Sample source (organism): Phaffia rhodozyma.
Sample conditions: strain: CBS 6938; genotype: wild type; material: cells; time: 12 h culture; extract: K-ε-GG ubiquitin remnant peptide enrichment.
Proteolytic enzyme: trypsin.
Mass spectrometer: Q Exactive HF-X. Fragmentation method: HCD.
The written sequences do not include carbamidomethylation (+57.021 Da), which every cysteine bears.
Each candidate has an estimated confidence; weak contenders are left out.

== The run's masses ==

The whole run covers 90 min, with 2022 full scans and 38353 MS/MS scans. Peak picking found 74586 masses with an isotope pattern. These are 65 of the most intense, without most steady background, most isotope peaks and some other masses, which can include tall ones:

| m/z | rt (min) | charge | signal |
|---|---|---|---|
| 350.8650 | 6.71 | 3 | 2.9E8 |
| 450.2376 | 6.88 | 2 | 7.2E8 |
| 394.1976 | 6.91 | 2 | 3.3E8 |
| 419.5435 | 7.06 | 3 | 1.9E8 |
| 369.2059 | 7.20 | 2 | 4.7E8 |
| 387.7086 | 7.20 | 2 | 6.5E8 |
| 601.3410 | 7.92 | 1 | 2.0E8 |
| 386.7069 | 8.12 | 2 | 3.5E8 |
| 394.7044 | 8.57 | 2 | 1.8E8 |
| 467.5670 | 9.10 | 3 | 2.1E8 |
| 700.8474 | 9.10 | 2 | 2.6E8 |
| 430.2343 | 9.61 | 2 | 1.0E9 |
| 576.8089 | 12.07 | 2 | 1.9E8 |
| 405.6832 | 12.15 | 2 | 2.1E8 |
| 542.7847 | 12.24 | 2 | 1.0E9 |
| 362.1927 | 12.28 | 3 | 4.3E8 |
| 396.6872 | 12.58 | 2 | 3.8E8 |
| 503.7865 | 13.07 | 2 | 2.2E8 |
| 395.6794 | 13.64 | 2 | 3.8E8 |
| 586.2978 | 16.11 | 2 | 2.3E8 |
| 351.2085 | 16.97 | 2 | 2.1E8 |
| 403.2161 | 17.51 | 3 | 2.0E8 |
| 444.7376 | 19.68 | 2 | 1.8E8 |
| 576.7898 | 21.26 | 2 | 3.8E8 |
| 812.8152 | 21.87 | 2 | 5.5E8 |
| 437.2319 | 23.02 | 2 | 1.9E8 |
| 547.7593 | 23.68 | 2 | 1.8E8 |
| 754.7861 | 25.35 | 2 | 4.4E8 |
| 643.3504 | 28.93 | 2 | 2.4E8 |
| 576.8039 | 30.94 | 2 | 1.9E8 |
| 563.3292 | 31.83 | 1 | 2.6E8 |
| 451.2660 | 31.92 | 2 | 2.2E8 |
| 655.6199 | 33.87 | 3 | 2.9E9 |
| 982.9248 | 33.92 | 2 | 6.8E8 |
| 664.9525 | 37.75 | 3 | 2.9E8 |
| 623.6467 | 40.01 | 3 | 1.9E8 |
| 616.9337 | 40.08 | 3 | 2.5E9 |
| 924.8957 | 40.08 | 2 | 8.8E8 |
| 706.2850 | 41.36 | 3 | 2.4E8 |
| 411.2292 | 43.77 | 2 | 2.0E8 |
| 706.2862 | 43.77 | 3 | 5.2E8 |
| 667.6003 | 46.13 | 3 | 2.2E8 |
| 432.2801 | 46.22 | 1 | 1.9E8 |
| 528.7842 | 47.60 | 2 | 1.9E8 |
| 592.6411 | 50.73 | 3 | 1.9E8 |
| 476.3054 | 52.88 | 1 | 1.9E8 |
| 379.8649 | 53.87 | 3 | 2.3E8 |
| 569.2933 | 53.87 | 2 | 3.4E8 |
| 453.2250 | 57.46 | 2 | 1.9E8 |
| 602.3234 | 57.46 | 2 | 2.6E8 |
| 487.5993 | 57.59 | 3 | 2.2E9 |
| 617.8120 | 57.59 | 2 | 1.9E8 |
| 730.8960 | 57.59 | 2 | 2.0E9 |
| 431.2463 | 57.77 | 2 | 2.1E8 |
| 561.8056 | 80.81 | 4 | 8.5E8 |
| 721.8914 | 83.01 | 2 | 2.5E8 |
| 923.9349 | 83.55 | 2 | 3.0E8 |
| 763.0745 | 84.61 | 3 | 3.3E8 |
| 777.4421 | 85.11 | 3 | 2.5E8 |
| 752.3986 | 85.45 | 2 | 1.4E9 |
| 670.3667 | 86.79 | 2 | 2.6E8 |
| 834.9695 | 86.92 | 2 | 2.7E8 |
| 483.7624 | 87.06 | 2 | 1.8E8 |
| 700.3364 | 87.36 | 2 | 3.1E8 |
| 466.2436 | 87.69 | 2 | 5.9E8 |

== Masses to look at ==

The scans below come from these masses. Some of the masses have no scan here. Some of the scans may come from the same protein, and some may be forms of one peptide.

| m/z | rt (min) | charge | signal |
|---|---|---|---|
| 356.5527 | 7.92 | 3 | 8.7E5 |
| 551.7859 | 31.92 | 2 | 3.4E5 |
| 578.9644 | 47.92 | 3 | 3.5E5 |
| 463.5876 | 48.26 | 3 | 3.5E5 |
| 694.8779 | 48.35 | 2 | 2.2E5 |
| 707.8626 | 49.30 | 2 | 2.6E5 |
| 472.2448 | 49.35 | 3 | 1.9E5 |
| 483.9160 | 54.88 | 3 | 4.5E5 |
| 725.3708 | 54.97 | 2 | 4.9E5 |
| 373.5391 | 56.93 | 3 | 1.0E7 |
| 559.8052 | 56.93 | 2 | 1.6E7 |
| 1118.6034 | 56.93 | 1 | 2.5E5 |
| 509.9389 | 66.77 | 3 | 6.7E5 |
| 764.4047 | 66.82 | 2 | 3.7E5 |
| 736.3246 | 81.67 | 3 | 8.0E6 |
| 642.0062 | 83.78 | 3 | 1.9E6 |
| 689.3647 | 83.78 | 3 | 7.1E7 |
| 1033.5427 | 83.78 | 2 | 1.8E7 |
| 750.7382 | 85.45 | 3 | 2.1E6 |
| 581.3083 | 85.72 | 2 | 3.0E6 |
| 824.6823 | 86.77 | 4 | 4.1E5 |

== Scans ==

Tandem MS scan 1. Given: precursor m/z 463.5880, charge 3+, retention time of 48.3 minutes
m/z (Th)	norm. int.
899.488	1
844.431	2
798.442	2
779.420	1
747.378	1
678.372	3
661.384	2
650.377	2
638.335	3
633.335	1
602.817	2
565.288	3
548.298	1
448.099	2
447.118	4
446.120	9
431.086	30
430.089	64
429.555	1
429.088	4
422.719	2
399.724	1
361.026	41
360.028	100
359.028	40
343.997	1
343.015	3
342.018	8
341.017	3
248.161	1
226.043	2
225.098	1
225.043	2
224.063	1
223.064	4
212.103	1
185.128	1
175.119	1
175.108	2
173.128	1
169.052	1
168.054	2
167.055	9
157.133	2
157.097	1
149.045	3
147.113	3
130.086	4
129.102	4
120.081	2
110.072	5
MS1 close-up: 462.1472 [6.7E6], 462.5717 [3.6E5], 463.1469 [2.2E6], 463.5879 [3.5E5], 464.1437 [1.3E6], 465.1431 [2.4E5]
Explained peaks:
ion	m/z
y(1)	175.119
y(3)	548.298
y(4)	661.384
y(5)	798.442
y(5)(2+)	399.724
y(6)	899.488
y(9)(2+)	602.817
y(10)(2+)	638.335
b(2)	185.128
a(2)	157.133
imm(H)	110.072
imm(F)	120.081
First choice: IAGFTTHLMK[+114.0429]R
Reliability: high
From: 40s ribosomal protein s17 (A0A0F7SNK2, Phaffia rhodozyma)

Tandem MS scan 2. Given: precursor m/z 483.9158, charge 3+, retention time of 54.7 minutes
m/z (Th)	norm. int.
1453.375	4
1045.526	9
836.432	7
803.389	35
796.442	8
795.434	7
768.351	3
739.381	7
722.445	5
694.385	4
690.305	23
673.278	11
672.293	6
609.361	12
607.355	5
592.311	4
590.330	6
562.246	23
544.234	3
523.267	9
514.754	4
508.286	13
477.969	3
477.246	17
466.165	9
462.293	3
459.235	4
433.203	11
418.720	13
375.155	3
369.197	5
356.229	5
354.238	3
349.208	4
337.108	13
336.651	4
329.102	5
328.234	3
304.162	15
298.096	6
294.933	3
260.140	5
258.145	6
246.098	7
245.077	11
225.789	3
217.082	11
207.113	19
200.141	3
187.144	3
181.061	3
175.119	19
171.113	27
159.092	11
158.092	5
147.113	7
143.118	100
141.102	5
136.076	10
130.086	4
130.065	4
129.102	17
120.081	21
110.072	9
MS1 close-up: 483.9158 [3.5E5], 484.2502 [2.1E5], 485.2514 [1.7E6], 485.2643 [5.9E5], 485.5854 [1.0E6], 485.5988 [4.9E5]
Explained peaks:
ion	m/z
y(1)	175.119
y(2)	304.162
y(3)	433.203
y(4)	562.246
y(5)	690.305
y(6)	803.389
y(7)	1045.526
y(7)(2+)	523.267
b(2)	171.113
b(3)	258.145
y(1)-NH3	158.092
y(4)-H2O	544.234
y(5)-H2O	672.293
y(5)-NH3	673.278
y(5)-H2O(2+)	336.651
y(7)-NH3(2+)	514.754
a(2)	143.118
K[+114.0429]L-CO internal	328.234
K[+114.0429]L internal	356.229
SFK[+114.0429]-H2O internal	459.235
SFK[+114.0429] internal	477.246
ISFK[+114.0429] internal	590.330
imm(F)	120.081
First choice: GISFK[+114.0429]LQEEER
Reliability: very high
From: 40s ribosomal protein s17 (A0A0F7SNK2, Phaffia rhodozyma)

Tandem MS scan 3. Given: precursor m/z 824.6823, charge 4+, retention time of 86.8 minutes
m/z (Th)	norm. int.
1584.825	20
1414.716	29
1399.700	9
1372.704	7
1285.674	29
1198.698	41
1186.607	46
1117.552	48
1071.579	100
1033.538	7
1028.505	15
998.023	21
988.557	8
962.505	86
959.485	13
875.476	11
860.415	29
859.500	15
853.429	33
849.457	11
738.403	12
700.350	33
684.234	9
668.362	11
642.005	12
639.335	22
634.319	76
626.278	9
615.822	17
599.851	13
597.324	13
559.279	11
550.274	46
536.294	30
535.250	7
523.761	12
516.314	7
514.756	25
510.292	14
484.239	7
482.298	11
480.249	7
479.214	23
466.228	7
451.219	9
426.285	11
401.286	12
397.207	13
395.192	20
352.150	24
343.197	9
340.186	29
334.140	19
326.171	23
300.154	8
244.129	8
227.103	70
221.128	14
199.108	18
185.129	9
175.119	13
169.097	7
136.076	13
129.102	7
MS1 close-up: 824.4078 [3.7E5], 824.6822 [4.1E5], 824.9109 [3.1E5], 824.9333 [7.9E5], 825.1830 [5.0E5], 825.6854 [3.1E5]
Explained peaks:
ion	m/z
y(1)	175.119
y(3)	401.286
y(4)	516.314
y(6)	859.500
y(8)	1071.579
y(8)(2+)	536.294
y(9)	1186.607
y(10)	1285.674
y(11)	1414.716
y(13)	1584.825
y(14)(2+)	849.457
y(16)(2+)	962.505
y(16)(3+)	642.005
y(17)(2+)	998.023
y(18)(2+)	1033.538
b(2)	244.129
b(4)	535.250
b(5)	634.319
b(7)	860.415
b(8)	959.485
b(8)(2+)	480.249
b(9)(2+)	523.761
b(10)	1117.552
b(10)(2+)	559.279
b(11)(2+)	615.822
b(13)	1372.704
b(2)-NH3	227.103
b(9)-H2O	1028.505
b(9)-H2O(2+)	514.756
b(10)-H2O(2+)	550.274
AP internal	169.097
AL internal	185.129
ELG internal	300.154
VPE internal	326.171
PEL internal	340.186
SALA internal	343.197
PELG internal	397.207
PEVSA internal	484.239
PELGL internal	510.292
PEVSAL internal	597.324
PELGLE internal	639.335
imm(Y)	136.076
First choice: KDQYVPEVSALAAPELGLEVDPDTK[+114.0429]DLLR
Reliability: very high
From: 40s ribosomal protein s17 (A0A0F7SNK2, Phaffia rhodozyma)

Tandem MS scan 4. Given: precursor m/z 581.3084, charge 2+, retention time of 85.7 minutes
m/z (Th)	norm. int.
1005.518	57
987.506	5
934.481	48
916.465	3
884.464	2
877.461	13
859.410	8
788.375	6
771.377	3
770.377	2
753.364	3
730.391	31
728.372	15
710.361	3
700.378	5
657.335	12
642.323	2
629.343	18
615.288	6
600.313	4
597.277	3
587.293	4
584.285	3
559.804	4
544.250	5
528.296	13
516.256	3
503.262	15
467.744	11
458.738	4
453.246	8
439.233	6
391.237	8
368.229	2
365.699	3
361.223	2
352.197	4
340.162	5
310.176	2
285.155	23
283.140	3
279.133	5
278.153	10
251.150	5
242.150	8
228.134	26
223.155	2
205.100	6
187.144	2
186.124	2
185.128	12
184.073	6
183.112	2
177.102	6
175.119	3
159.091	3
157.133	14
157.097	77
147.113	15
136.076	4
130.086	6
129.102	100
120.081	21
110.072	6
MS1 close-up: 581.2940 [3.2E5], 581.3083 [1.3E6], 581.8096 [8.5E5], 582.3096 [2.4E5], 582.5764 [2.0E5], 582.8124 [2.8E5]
Explained peaks:
ion	m/z
y(1)	147.113
y(2)	278.153
y(3)	391.237
y(4)	528.296
y(5)	629.343
y(6)	730.391
y(6)(2+)	365.699
y(7)	877.461
y(7)(2+)	439.233
y(8)	934.481
y(8)(2+)	467.744
y(9)	1005.518
y(9)(2+)	503.262
b(1)	157.097
b(2)	228.134
b(3)	285.155
b(7)	771.377
b(8)	884.464
y(1)-NH3	130.086
y(8)-H2O	916.465
y(8)-H2O(2+)	458.738
y(9)-H2O	987.506
b(7)-H2O	753.364
a(1)	129.102
HL-CO internal	223.155
HL internal	251.150
TTH internal	340.162
THL internal	352.197
TTHL internal	453.246
imm(H)	110.072
imm(F)	120.081
First choice: [+43.0058]-IAGFTTHLMK
Reliability: high
From: 40s ribosomal protein s17 (A0A0F7SNK2, Phaffia rhodozyma)

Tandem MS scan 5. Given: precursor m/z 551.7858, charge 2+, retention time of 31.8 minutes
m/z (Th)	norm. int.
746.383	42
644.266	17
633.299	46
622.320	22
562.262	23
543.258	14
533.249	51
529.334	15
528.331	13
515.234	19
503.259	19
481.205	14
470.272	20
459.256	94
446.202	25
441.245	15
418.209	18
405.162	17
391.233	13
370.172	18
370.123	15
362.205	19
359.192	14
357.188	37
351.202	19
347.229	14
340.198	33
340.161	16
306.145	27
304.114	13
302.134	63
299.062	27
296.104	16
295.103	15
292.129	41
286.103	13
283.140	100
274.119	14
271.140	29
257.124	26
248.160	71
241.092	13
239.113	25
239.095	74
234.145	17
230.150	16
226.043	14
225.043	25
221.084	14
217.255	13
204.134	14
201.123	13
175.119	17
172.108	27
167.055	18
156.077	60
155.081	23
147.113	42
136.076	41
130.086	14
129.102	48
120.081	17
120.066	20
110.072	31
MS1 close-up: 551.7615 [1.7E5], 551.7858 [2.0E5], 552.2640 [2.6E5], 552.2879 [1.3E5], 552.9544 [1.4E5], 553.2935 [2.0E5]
Explained peaks:
ion	m/z
y(1)	156.077
y(2)	257.124
y(5)	562.262
y(6)	633.299
y(7)	746.383
b(2)	357.188
b(3)	470.272
y(2)-H2O	239.113
b(2)-NH3	340.161
imm(H)	110.072
imm(F)	120.081
First choice: NK[+114.0429]IAGFTTH
Reliability: very high
From: 40s ribosomal protein s17 (A0A0F7SNK2, Phaffia rhodozyma)

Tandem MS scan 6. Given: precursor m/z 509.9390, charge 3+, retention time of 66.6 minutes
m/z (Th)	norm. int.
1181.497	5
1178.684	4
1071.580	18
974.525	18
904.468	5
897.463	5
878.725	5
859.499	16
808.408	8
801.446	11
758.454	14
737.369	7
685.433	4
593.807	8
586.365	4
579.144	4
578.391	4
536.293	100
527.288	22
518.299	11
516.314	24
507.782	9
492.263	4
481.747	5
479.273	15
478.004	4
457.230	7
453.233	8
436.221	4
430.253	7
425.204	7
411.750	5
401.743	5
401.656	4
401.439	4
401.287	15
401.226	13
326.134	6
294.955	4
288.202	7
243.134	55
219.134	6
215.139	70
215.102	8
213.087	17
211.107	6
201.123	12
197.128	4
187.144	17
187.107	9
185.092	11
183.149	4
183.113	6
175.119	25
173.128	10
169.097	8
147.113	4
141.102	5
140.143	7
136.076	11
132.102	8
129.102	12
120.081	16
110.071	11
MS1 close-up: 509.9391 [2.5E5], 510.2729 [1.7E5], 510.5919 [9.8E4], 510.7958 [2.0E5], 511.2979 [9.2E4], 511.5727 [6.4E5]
Relative to scan 3, this peptide measures about 1767.90 Da lighter. Recurring here: that scan's y(1), y(3), y(4), y(6), y(8) and y(8)(2+).
Explained peaks:
ion	m/z
y(1)	175.119
y(2)	288.202
y(3)	401.287
y(4)	516.314
y(5)	758.454
y(6)	859.499
y(6)(2+)	430.253
y(7)	974.525
y(8)	1071.580
y(8)(2+)	536.293
y(9)(2+)	593.807
b(2)	243.134
b(4)	457.230
y(8)-H2O(2+)	527.288
a(2)	215.139
DP-CO internal	185.092
VD-CO internal	187.107
DP internal	213.087
VD internal	215.102
First choice: LEVDPDTK[+114.0429]DLLR
Reliability: very high
From: 40s ribosomal protein s17 (A0A0F7SNK2, Phaffia rhodozyma)

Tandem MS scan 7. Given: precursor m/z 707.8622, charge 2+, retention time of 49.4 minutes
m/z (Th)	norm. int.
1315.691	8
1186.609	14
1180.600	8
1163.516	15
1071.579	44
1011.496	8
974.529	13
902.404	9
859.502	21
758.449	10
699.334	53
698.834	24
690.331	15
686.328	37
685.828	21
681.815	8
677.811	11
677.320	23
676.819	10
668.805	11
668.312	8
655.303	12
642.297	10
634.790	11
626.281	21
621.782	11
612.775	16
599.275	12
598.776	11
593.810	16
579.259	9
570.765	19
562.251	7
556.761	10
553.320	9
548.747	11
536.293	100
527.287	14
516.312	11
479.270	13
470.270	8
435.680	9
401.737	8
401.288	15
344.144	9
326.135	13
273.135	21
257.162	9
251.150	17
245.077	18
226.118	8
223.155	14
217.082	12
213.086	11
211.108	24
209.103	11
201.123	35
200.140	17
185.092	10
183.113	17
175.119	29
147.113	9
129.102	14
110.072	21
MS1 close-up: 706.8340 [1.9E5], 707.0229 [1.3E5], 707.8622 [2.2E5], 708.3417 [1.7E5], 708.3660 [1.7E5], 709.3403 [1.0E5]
Compared with scan 6, the neutral mass is about 113.09 Da lighter. The peaks in common include that scan's y(3), y(4), y(5), y(6), y(7), y(8), y(8)(2+) and y(9)(2+). Shifted by that mass: that scan's b(4) to 344.144 (b(3) here).
Explained peaks:
ion	m/z
y(1)	175.119
y(3)	401.288
y(4)	516.312
y(5)	758.449
y(6)	859.502
y(7)	974.529
y(8)	1071.579
y(8)(2+)	536.293
y(9)	1186.609
y(9)(2+)	593.810
b(3)	344.144
y(8)-H2O(2+)	527.287
b(2)-H2O	211.108
b(3)-H2O	326.135
a(2)	201.123
First choice: EVDPDTK[+114.0429]DLLR
Reliability: very high
From: 40s ribosomal protein s17 (A0A0F7SNK2, Phaffia rhodozyma)

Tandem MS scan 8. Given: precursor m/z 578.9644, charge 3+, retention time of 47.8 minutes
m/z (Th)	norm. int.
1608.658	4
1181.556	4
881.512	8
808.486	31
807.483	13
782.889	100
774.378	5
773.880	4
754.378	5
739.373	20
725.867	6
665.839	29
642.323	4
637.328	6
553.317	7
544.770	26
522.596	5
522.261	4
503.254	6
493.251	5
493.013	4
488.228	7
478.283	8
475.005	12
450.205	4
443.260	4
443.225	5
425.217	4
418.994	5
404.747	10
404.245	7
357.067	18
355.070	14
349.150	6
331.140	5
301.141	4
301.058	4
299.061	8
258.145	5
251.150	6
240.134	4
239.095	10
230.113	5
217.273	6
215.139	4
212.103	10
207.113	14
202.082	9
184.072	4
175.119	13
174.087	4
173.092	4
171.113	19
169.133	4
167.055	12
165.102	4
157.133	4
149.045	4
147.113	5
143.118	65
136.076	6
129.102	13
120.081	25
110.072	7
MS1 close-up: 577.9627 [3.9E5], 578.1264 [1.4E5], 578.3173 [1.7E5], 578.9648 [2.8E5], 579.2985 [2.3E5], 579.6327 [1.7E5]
Compared with scan 2, this peptide measures about 285.15 Da heavier. Shared peaks include that scan's b(2), b(3) and y(1). Moved by the same mass, divided by the ion's charge: that scan's y(7)(2+) to 665.839 (y(9)(2+) here).
Explained peaks:
ion	m/z
y(1)	175.119
y(7)(2+)	488.228
y(8)(2+)	544.770
y(9)(2+)	665.839
y(10)(2+)	739.373
y(10)(3+)	493.251
y(11)(2+)	782.889
y(11)(3+)	522.261
b(2)	171.113
b(3)	258.145
y(11)-H2O(2+)	773.880
y(11)-NH3(2+)	774.378
b(3)-H2O	240.134
a(2)	143.118
imm(F)	120.081
y(11)(3+) isotope	522.596
First choice: GISFK[+114.0429]LQEEERER
Reliability: very high
From: 40s ribosomal protein s17 (A0A0F7SNK2, Phaffia rhodozyma)

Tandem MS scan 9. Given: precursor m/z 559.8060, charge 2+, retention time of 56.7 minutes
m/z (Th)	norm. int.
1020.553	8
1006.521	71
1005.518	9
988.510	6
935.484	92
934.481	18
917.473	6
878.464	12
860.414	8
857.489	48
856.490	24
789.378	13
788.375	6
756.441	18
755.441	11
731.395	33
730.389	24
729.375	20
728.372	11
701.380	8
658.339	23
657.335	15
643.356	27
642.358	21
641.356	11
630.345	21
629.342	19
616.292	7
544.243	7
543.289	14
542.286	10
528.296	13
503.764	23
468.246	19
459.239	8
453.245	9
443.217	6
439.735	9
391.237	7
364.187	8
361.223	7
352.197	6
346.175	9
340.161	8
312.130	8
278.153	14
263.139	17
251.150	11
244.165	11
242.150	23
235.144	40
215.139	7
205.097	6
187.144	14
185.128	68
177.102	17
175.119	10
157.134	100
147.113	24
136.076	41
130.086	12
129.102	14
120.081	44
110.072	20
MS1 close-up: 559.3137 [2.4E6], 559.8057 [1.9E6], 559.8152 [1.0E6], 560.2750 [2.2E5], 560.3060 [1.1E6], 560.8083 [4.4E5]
Relative to scan 4, this peptide measures about 43.00 Da lighter. Shared peaks include scan 4's y(1), y(2), y(3), y(4), y(5), y(6), y(8) and y(9). Moved by the same mass: scan 4's b(2) to 185.128, b(3) to 242.150, b(7) to 728.372.
Explained peaks:
ion	m/z
y(1)	147.113
y(2)	278.153
y(3)	391.237
y(4)	528.296
y(5)	629.342
y(6)	730.389
y(8)	934.481
y(9)	1005.518
b(2)	185.128
b(3)	242.150
b(7)	728.372
y(1)-H2O	129.102
y(1)-NH3	130.086
a(2)	157.134
TTH internal	340.161
THL internal	352.197
TTHL internal	453.245
imm(H)	110.072
imm(F)	120.081
First choice: IAGFTTHLMK
Reliability: very high
From: 40s ribosomal protein s17 (A0A0F7SNK2, Phaffia rhodozyma)

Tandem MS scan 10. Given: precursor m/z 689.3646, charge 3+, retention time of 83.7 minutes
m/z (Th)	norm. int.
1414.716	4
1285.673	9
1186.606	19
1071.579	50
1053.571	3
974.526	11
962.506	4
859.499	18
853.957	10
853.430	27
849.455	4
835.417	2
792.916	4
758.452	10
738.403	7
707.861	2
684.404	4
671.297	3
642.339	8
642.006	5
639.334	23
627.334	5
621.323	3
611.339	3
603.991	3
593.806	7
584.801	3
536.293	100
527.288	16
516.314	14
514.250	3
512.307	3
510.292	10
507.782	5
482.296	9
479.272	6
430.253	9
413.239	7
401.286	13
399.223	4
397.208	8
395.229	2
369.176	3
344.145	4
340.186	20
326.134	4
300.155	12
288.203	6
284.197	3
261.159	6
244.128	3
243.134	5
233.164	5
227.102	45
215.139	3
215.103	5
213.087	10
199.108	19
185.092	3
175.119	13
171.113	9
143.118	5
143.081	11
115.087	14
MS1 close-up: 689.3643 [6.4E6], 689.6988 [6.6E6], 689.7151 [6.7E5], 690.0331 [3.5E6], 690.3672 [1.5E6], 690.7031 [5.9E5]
Relative to scan 6, this peptide measures about 538.28 Da heavier. Shared peaks include scan 6's y(4), y(5), y(6), y(6)(2+), y(7), y(8), y(8)(2+) and y(9)(2+).
Explained peaks:
ion	m/z
y(1)	175.119
y(2)	288.203
y(3)	401.286
y(4)	516.314
y(5)	758.452
y(6)	859.499
y(6)(2+)	430.253
y(7)	974.526
y(8)	1071.579
y(8)(2+)	536.293
y(9)	1186.606
y(9)(2+)	593.806
y(10)	1285.673
y(11)	1414.716
y(11)(2+)	707.861
y(13)(2+)	792.916
y(14)(2+)	849.455
y(16)(2+)	962.506
y(16)(3+)	642.006
b(2)	143.081
b(4)	369.176
y(8)-H2O	1053.571
y(8)-H2O(2+)	527.288
y(9)-H2O(2+)	584.801
a(2)	115.087
LG-CO internal	143.118
LG internal	171.113
DP-CO internal	185.092
PE-CO internal	199.108
DP internal	213.087
VD internal	215.103
EL-CO internal	215.139
PE internal	227.102
EL internal	243.134
LGL internal	284.197
ELG internal	300.155
EVD-H2O internal	326.134
PEL internal	340.186
EVD internal	344.145
PELG internal	397.208
GLEV internal	399.223
ELGL internal	413.239
PELGL internal	510.292
PELGLE internal	639.334
PDTK[+114.0429]D internal	671.297
y(16)(3+) isotope	642.339
First choice: AAPELGLEVDPDTK[+114.0429]DLLR
Reliability: very high
From: 40s ribosomal protein s17 (A0A0F7SNK2, Phaffia rhodozyma)

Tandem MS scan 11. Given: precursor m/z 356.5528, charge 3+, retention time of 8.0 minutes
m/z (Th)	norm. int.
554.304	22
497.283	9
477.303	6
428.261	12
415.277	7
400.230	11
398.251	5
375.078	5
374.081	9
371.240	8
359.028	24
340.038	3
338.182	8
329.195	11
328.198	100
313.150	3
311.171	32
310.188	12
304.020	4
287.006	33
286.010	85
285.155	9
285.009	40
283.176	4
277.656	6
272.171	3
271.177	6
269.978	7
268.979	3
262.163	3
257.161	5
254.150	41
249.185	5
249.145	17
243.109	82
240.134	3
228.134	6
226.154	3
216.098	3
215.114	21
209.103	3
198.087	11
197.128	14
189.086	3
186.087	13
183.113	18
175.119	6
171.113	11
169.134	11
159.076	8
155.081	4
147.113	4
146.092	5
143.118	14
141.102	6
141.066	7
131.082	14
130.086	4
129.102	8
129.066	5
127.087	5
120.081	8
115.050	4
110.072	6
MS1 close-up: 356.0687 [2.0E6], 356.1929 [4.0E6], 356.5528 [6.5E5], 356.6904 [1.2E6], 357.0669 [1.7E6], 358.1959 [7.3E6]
Explained peaks:
ion	m/z
y(1)	175.119
y(3)	371.240
y(4)	428.261
b(3)	398.251
y(2)-NH3	257.161
b(2)-NH3(2+)	127.087
First choice: RIQK[+114.0429]GPVR
Reliability: high
From: 40s ribosomal protein s17 (A0A0F7SNK2, Phaffia rhodozyma)

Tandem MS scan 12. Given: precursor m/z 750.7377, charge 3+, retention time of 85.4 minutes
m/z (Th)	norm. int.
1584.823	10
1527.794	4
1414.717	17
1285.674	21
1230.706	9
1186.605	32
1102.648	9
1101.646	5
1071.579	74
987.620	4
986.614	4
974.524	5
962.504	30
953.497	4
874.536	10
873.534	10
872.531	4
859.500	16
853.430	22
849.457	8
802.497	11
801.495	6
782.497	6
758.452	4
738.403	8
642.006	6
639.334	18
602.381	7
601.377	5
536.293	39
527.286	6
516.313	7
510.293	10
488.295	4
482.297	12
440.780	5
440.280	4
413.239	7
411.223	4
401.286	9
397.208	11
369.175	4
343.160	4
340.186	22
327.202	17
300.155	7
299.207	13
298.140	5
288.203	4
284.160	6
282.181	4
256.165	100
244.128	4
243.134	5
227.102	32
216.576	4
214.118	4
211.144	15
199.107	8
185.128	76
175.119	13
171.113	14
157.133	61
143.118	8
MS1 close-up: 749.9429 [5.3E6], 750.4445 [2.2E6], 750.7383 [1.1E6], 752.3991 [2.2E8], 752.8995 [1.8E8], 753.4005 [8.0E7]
Compared with scan 10, the neutral mass is about 184.12 Da heavier. The peaks in common include scan 10's y(7), y(8), y(8)(2+), y(9), y(10), y(11), y(14)(2+) and y(16)(2+). Moved by the same mass: scan 10's b(2) to 327.202 (b(4) here).
Explained peaks:
ion	m/z
y(1)	175.119
y(2)	288.203
y(3)	401.286
y(4)	516.313
y(5)	758.452
y(6)	859.500
y(7)	974.524
y(8)	1071.579
y(8)(2+)	536.293
y(9)	1186.605
y(10)	1285.674
y(11)	1414.717
y(12)	1527.794
y(13)	1584.823
y(14)(2+)	849.457
y(16)(2+)	962.504
b(2)	185.128
b(3)	256.165
b(4)	327.202
y(8)-H2O(2+)	527.286
y(16)-H2O(2+)	953.497
a(2)	157.133
a(4)	299.207
LG-CO internal	143.118
LG internal	171.113
PE-CO internal	199.107
PE internal	227.102
EL internal	243.134
APE internal	298.140
ELG internal	300.155
PEL internal	340.186
AAPE internal	369.175
PELG internal	397.208
APEL internal	411.223
ELGL internal	413.239
PELGL internal	510.293
PELGLE internal	639.334
First choice: ALAAPELGLEVDPDTK[+114.0429]DLLR
Reliability: very high
From: 40s ribosomal protein s17 (A0A0F7SNK2, Phaffia rhodozyma)

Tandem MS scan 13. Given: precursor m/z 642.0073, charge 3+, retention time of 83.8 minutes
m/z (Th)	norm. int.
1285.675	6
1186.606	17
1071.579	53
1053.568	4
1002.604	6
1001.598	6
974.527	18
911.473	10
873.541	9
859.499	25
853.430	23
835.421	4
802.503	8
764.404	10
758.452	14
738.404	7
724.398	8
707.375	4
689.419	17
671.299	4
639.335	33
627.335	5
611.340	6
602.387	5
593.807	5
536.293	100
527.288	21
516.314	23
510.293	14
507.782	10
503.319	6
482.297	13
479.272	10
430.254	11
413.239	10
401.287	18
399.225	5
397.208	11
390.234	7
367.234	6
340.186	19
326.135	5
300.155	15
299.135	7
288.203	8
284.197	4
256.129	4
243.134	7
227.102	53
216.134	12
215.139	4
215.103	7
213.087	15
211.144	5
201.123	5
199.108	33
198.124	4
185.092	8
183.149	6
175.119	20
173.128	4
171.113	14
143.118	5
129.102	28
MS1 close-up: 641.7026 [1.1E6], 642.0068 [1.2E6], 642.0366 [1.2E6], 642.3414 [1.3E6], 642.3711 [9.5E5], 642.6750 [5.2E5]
Against scan 10, the neutral mass is about 142.07 Da lighter. The two peak together, so the shorter may have broken off the longer in the ion source. Recurring here: that scan's y(6), y(6)(2+), y(7), y(8), y(8)(2+), y(9), y(9)(2+) and y(10). Moved by the same mass: scan 10's b(4) to 227.102 (b(2) here).
Explained peaks:
ion	m/z
y(1)	175.119
y(2)	288.203
y(3)	401.287
y(4)	516.314
y(5)	758.452
y(6)	859.499
y(6)(2+)	430.254
y(7)	974.527
y(8)	1071.579
y(8)(2+)	536.293
y(9)	1186.606
y(9)(2+)	593.807
y(10)	1285.675
y(12)(2+)	764.404
b(2)	227.102
b(3)	340.186
b(4)	397.208
b(5)	510.293
b(6)	639.335
b(7)	738.404
b(8)	853.430
y(8)-H2O	1053.568
y(8)-H2O(2+)	527.288
b(8)-H2O	835.421
a(2)	199.108
a(5)	482.297
a(6)	611.340
LG-CO internal	143.118
LG internal	171.113
DP-CO internal	185.092
DP internal	213.087
VD internal	215.103
EL-CO internal	215.139
EL internal	243.134
LGL internal	284.197
ELG internal	300.155
GLEV internal	399.225
ELGL internal	413.239
PDTK[+114.0429]D internal	671.299
First choice: PELGLEVDPDTK[+114.0429]DLLR
Reliability: very high
From: 40s ribosomal protein s17 (A0A0F7SNK2, Phaffia rhodozyma)

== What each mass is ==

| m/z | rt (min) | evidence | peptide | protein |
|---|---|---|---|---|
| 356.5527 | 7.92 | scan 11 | RIQK[+114.0429]GPVR | 40s ribosomal protein s17 (A0A0F7SNK2) |
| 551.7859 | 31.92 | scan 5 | NK[+114.0429]IAGFTTH | 40s ribosomal protein s17 (A0A0F7SNK2) |
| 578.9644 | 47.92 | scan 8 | GISFK[+114.0429]LQEEERER | 40s ribosomal protein s17 (A0A0F7SNK2) |
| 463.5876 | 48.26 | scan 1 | IAGFTTHLMK[+114.0429]R | 40s ribosomal protein s17 (A0A0F7SNK2) |
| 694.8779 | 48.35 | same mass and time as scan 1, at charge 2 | IAGFTTHLMK[+114.0429]R | 40s ribosomal protein s17 (A0A0F7SNK2) |
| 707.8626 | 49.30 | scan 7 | EVDPDTK[+114.0429]DLLR | 40s ribosomal protein s17 (A0A0F7SNK2) |
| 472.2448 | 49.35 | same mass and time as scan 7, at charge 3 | EVDPDTK[+114.0429]DLLR | 40s ribosomal protein s17 (A0A0F7SNK2) |
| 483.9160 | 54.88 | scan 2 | GISFK[+114.0429]LQEEER | 40s ribosomal protein s17 (A0A0F7SNK2) |
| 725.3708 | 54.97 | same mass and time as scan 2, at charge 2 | GISFK[+114.0429]LQEEER | 40s ribosomal protein s17 (A0A0F7SNK2) |
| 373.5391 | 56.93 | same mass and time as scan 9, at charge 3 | IAGFTTHLMK | 40s ribosomal protein s17 (A0A0F7SNK2) |
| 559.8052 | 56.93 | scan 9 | IAGFTTHLMK | 40s ribosomal protein s17 (A0A0F7SNK2) |
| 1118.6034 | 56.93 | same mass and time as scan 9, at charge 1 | IAGFTTHLMK | 40s ribosomal protein s17 (A0A0F7SNK2) |
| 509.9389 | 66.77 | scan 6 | LEVDPDTK[+114.0429]DLLR | 40s ribosomal protein s17 (A0A0F7SNK2) |
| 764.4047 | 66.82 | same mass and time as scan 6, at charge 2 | LEVDPDTK[+114.0429]DLLR | 40s ribosomal protein s17 (A0A0F7SNK2) |
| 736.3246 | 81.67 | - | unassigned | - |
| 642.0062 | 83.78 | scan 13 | PELGLEVDPDTK[+114.0429]DLLR | 40s ribosomal protein s17 (A0A0F7SNK2) |
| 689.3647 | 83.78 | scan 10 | AAPELGLEVDPDTK[+114.0429]DLLR | 40s ribosomal protein s17 (A0A0F7SNK2) |
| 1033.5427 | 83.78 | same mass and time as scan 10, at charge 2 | AAPELGLEVDPDTK[+114.0429]DLLR | 40s ribosomal protein s17 (A0A0F7SNK2) |
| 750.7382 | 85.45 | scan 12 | ALAAPELGLEVDPDTK[+114.0429]DLLR | 40s ribosomal protein s17 (A0A0F7SNK2) |
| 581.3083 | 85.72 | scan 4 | [+43.0058]-IAGFTTHLMK | 40s ribosomal protein s17 (A0A0F7SNK2) |
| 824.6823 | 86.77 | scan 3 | KDQYVPEVSALAAPELGLEVDPDTK[+114.0429]DLLR | 40s ribosomal protein s17 (A0A0F7SNK2) |

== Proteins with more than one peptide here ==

- Scans 1, 2, 3, 4, 5, 6, 7, 8, 9, 10, 11, 12 and 13: 12 peptides of 40s ribosomal protein s17 (A0A0F7SNK2, Phaffia rhodozyma). These scans cover residues 104-165 of its 206 residues.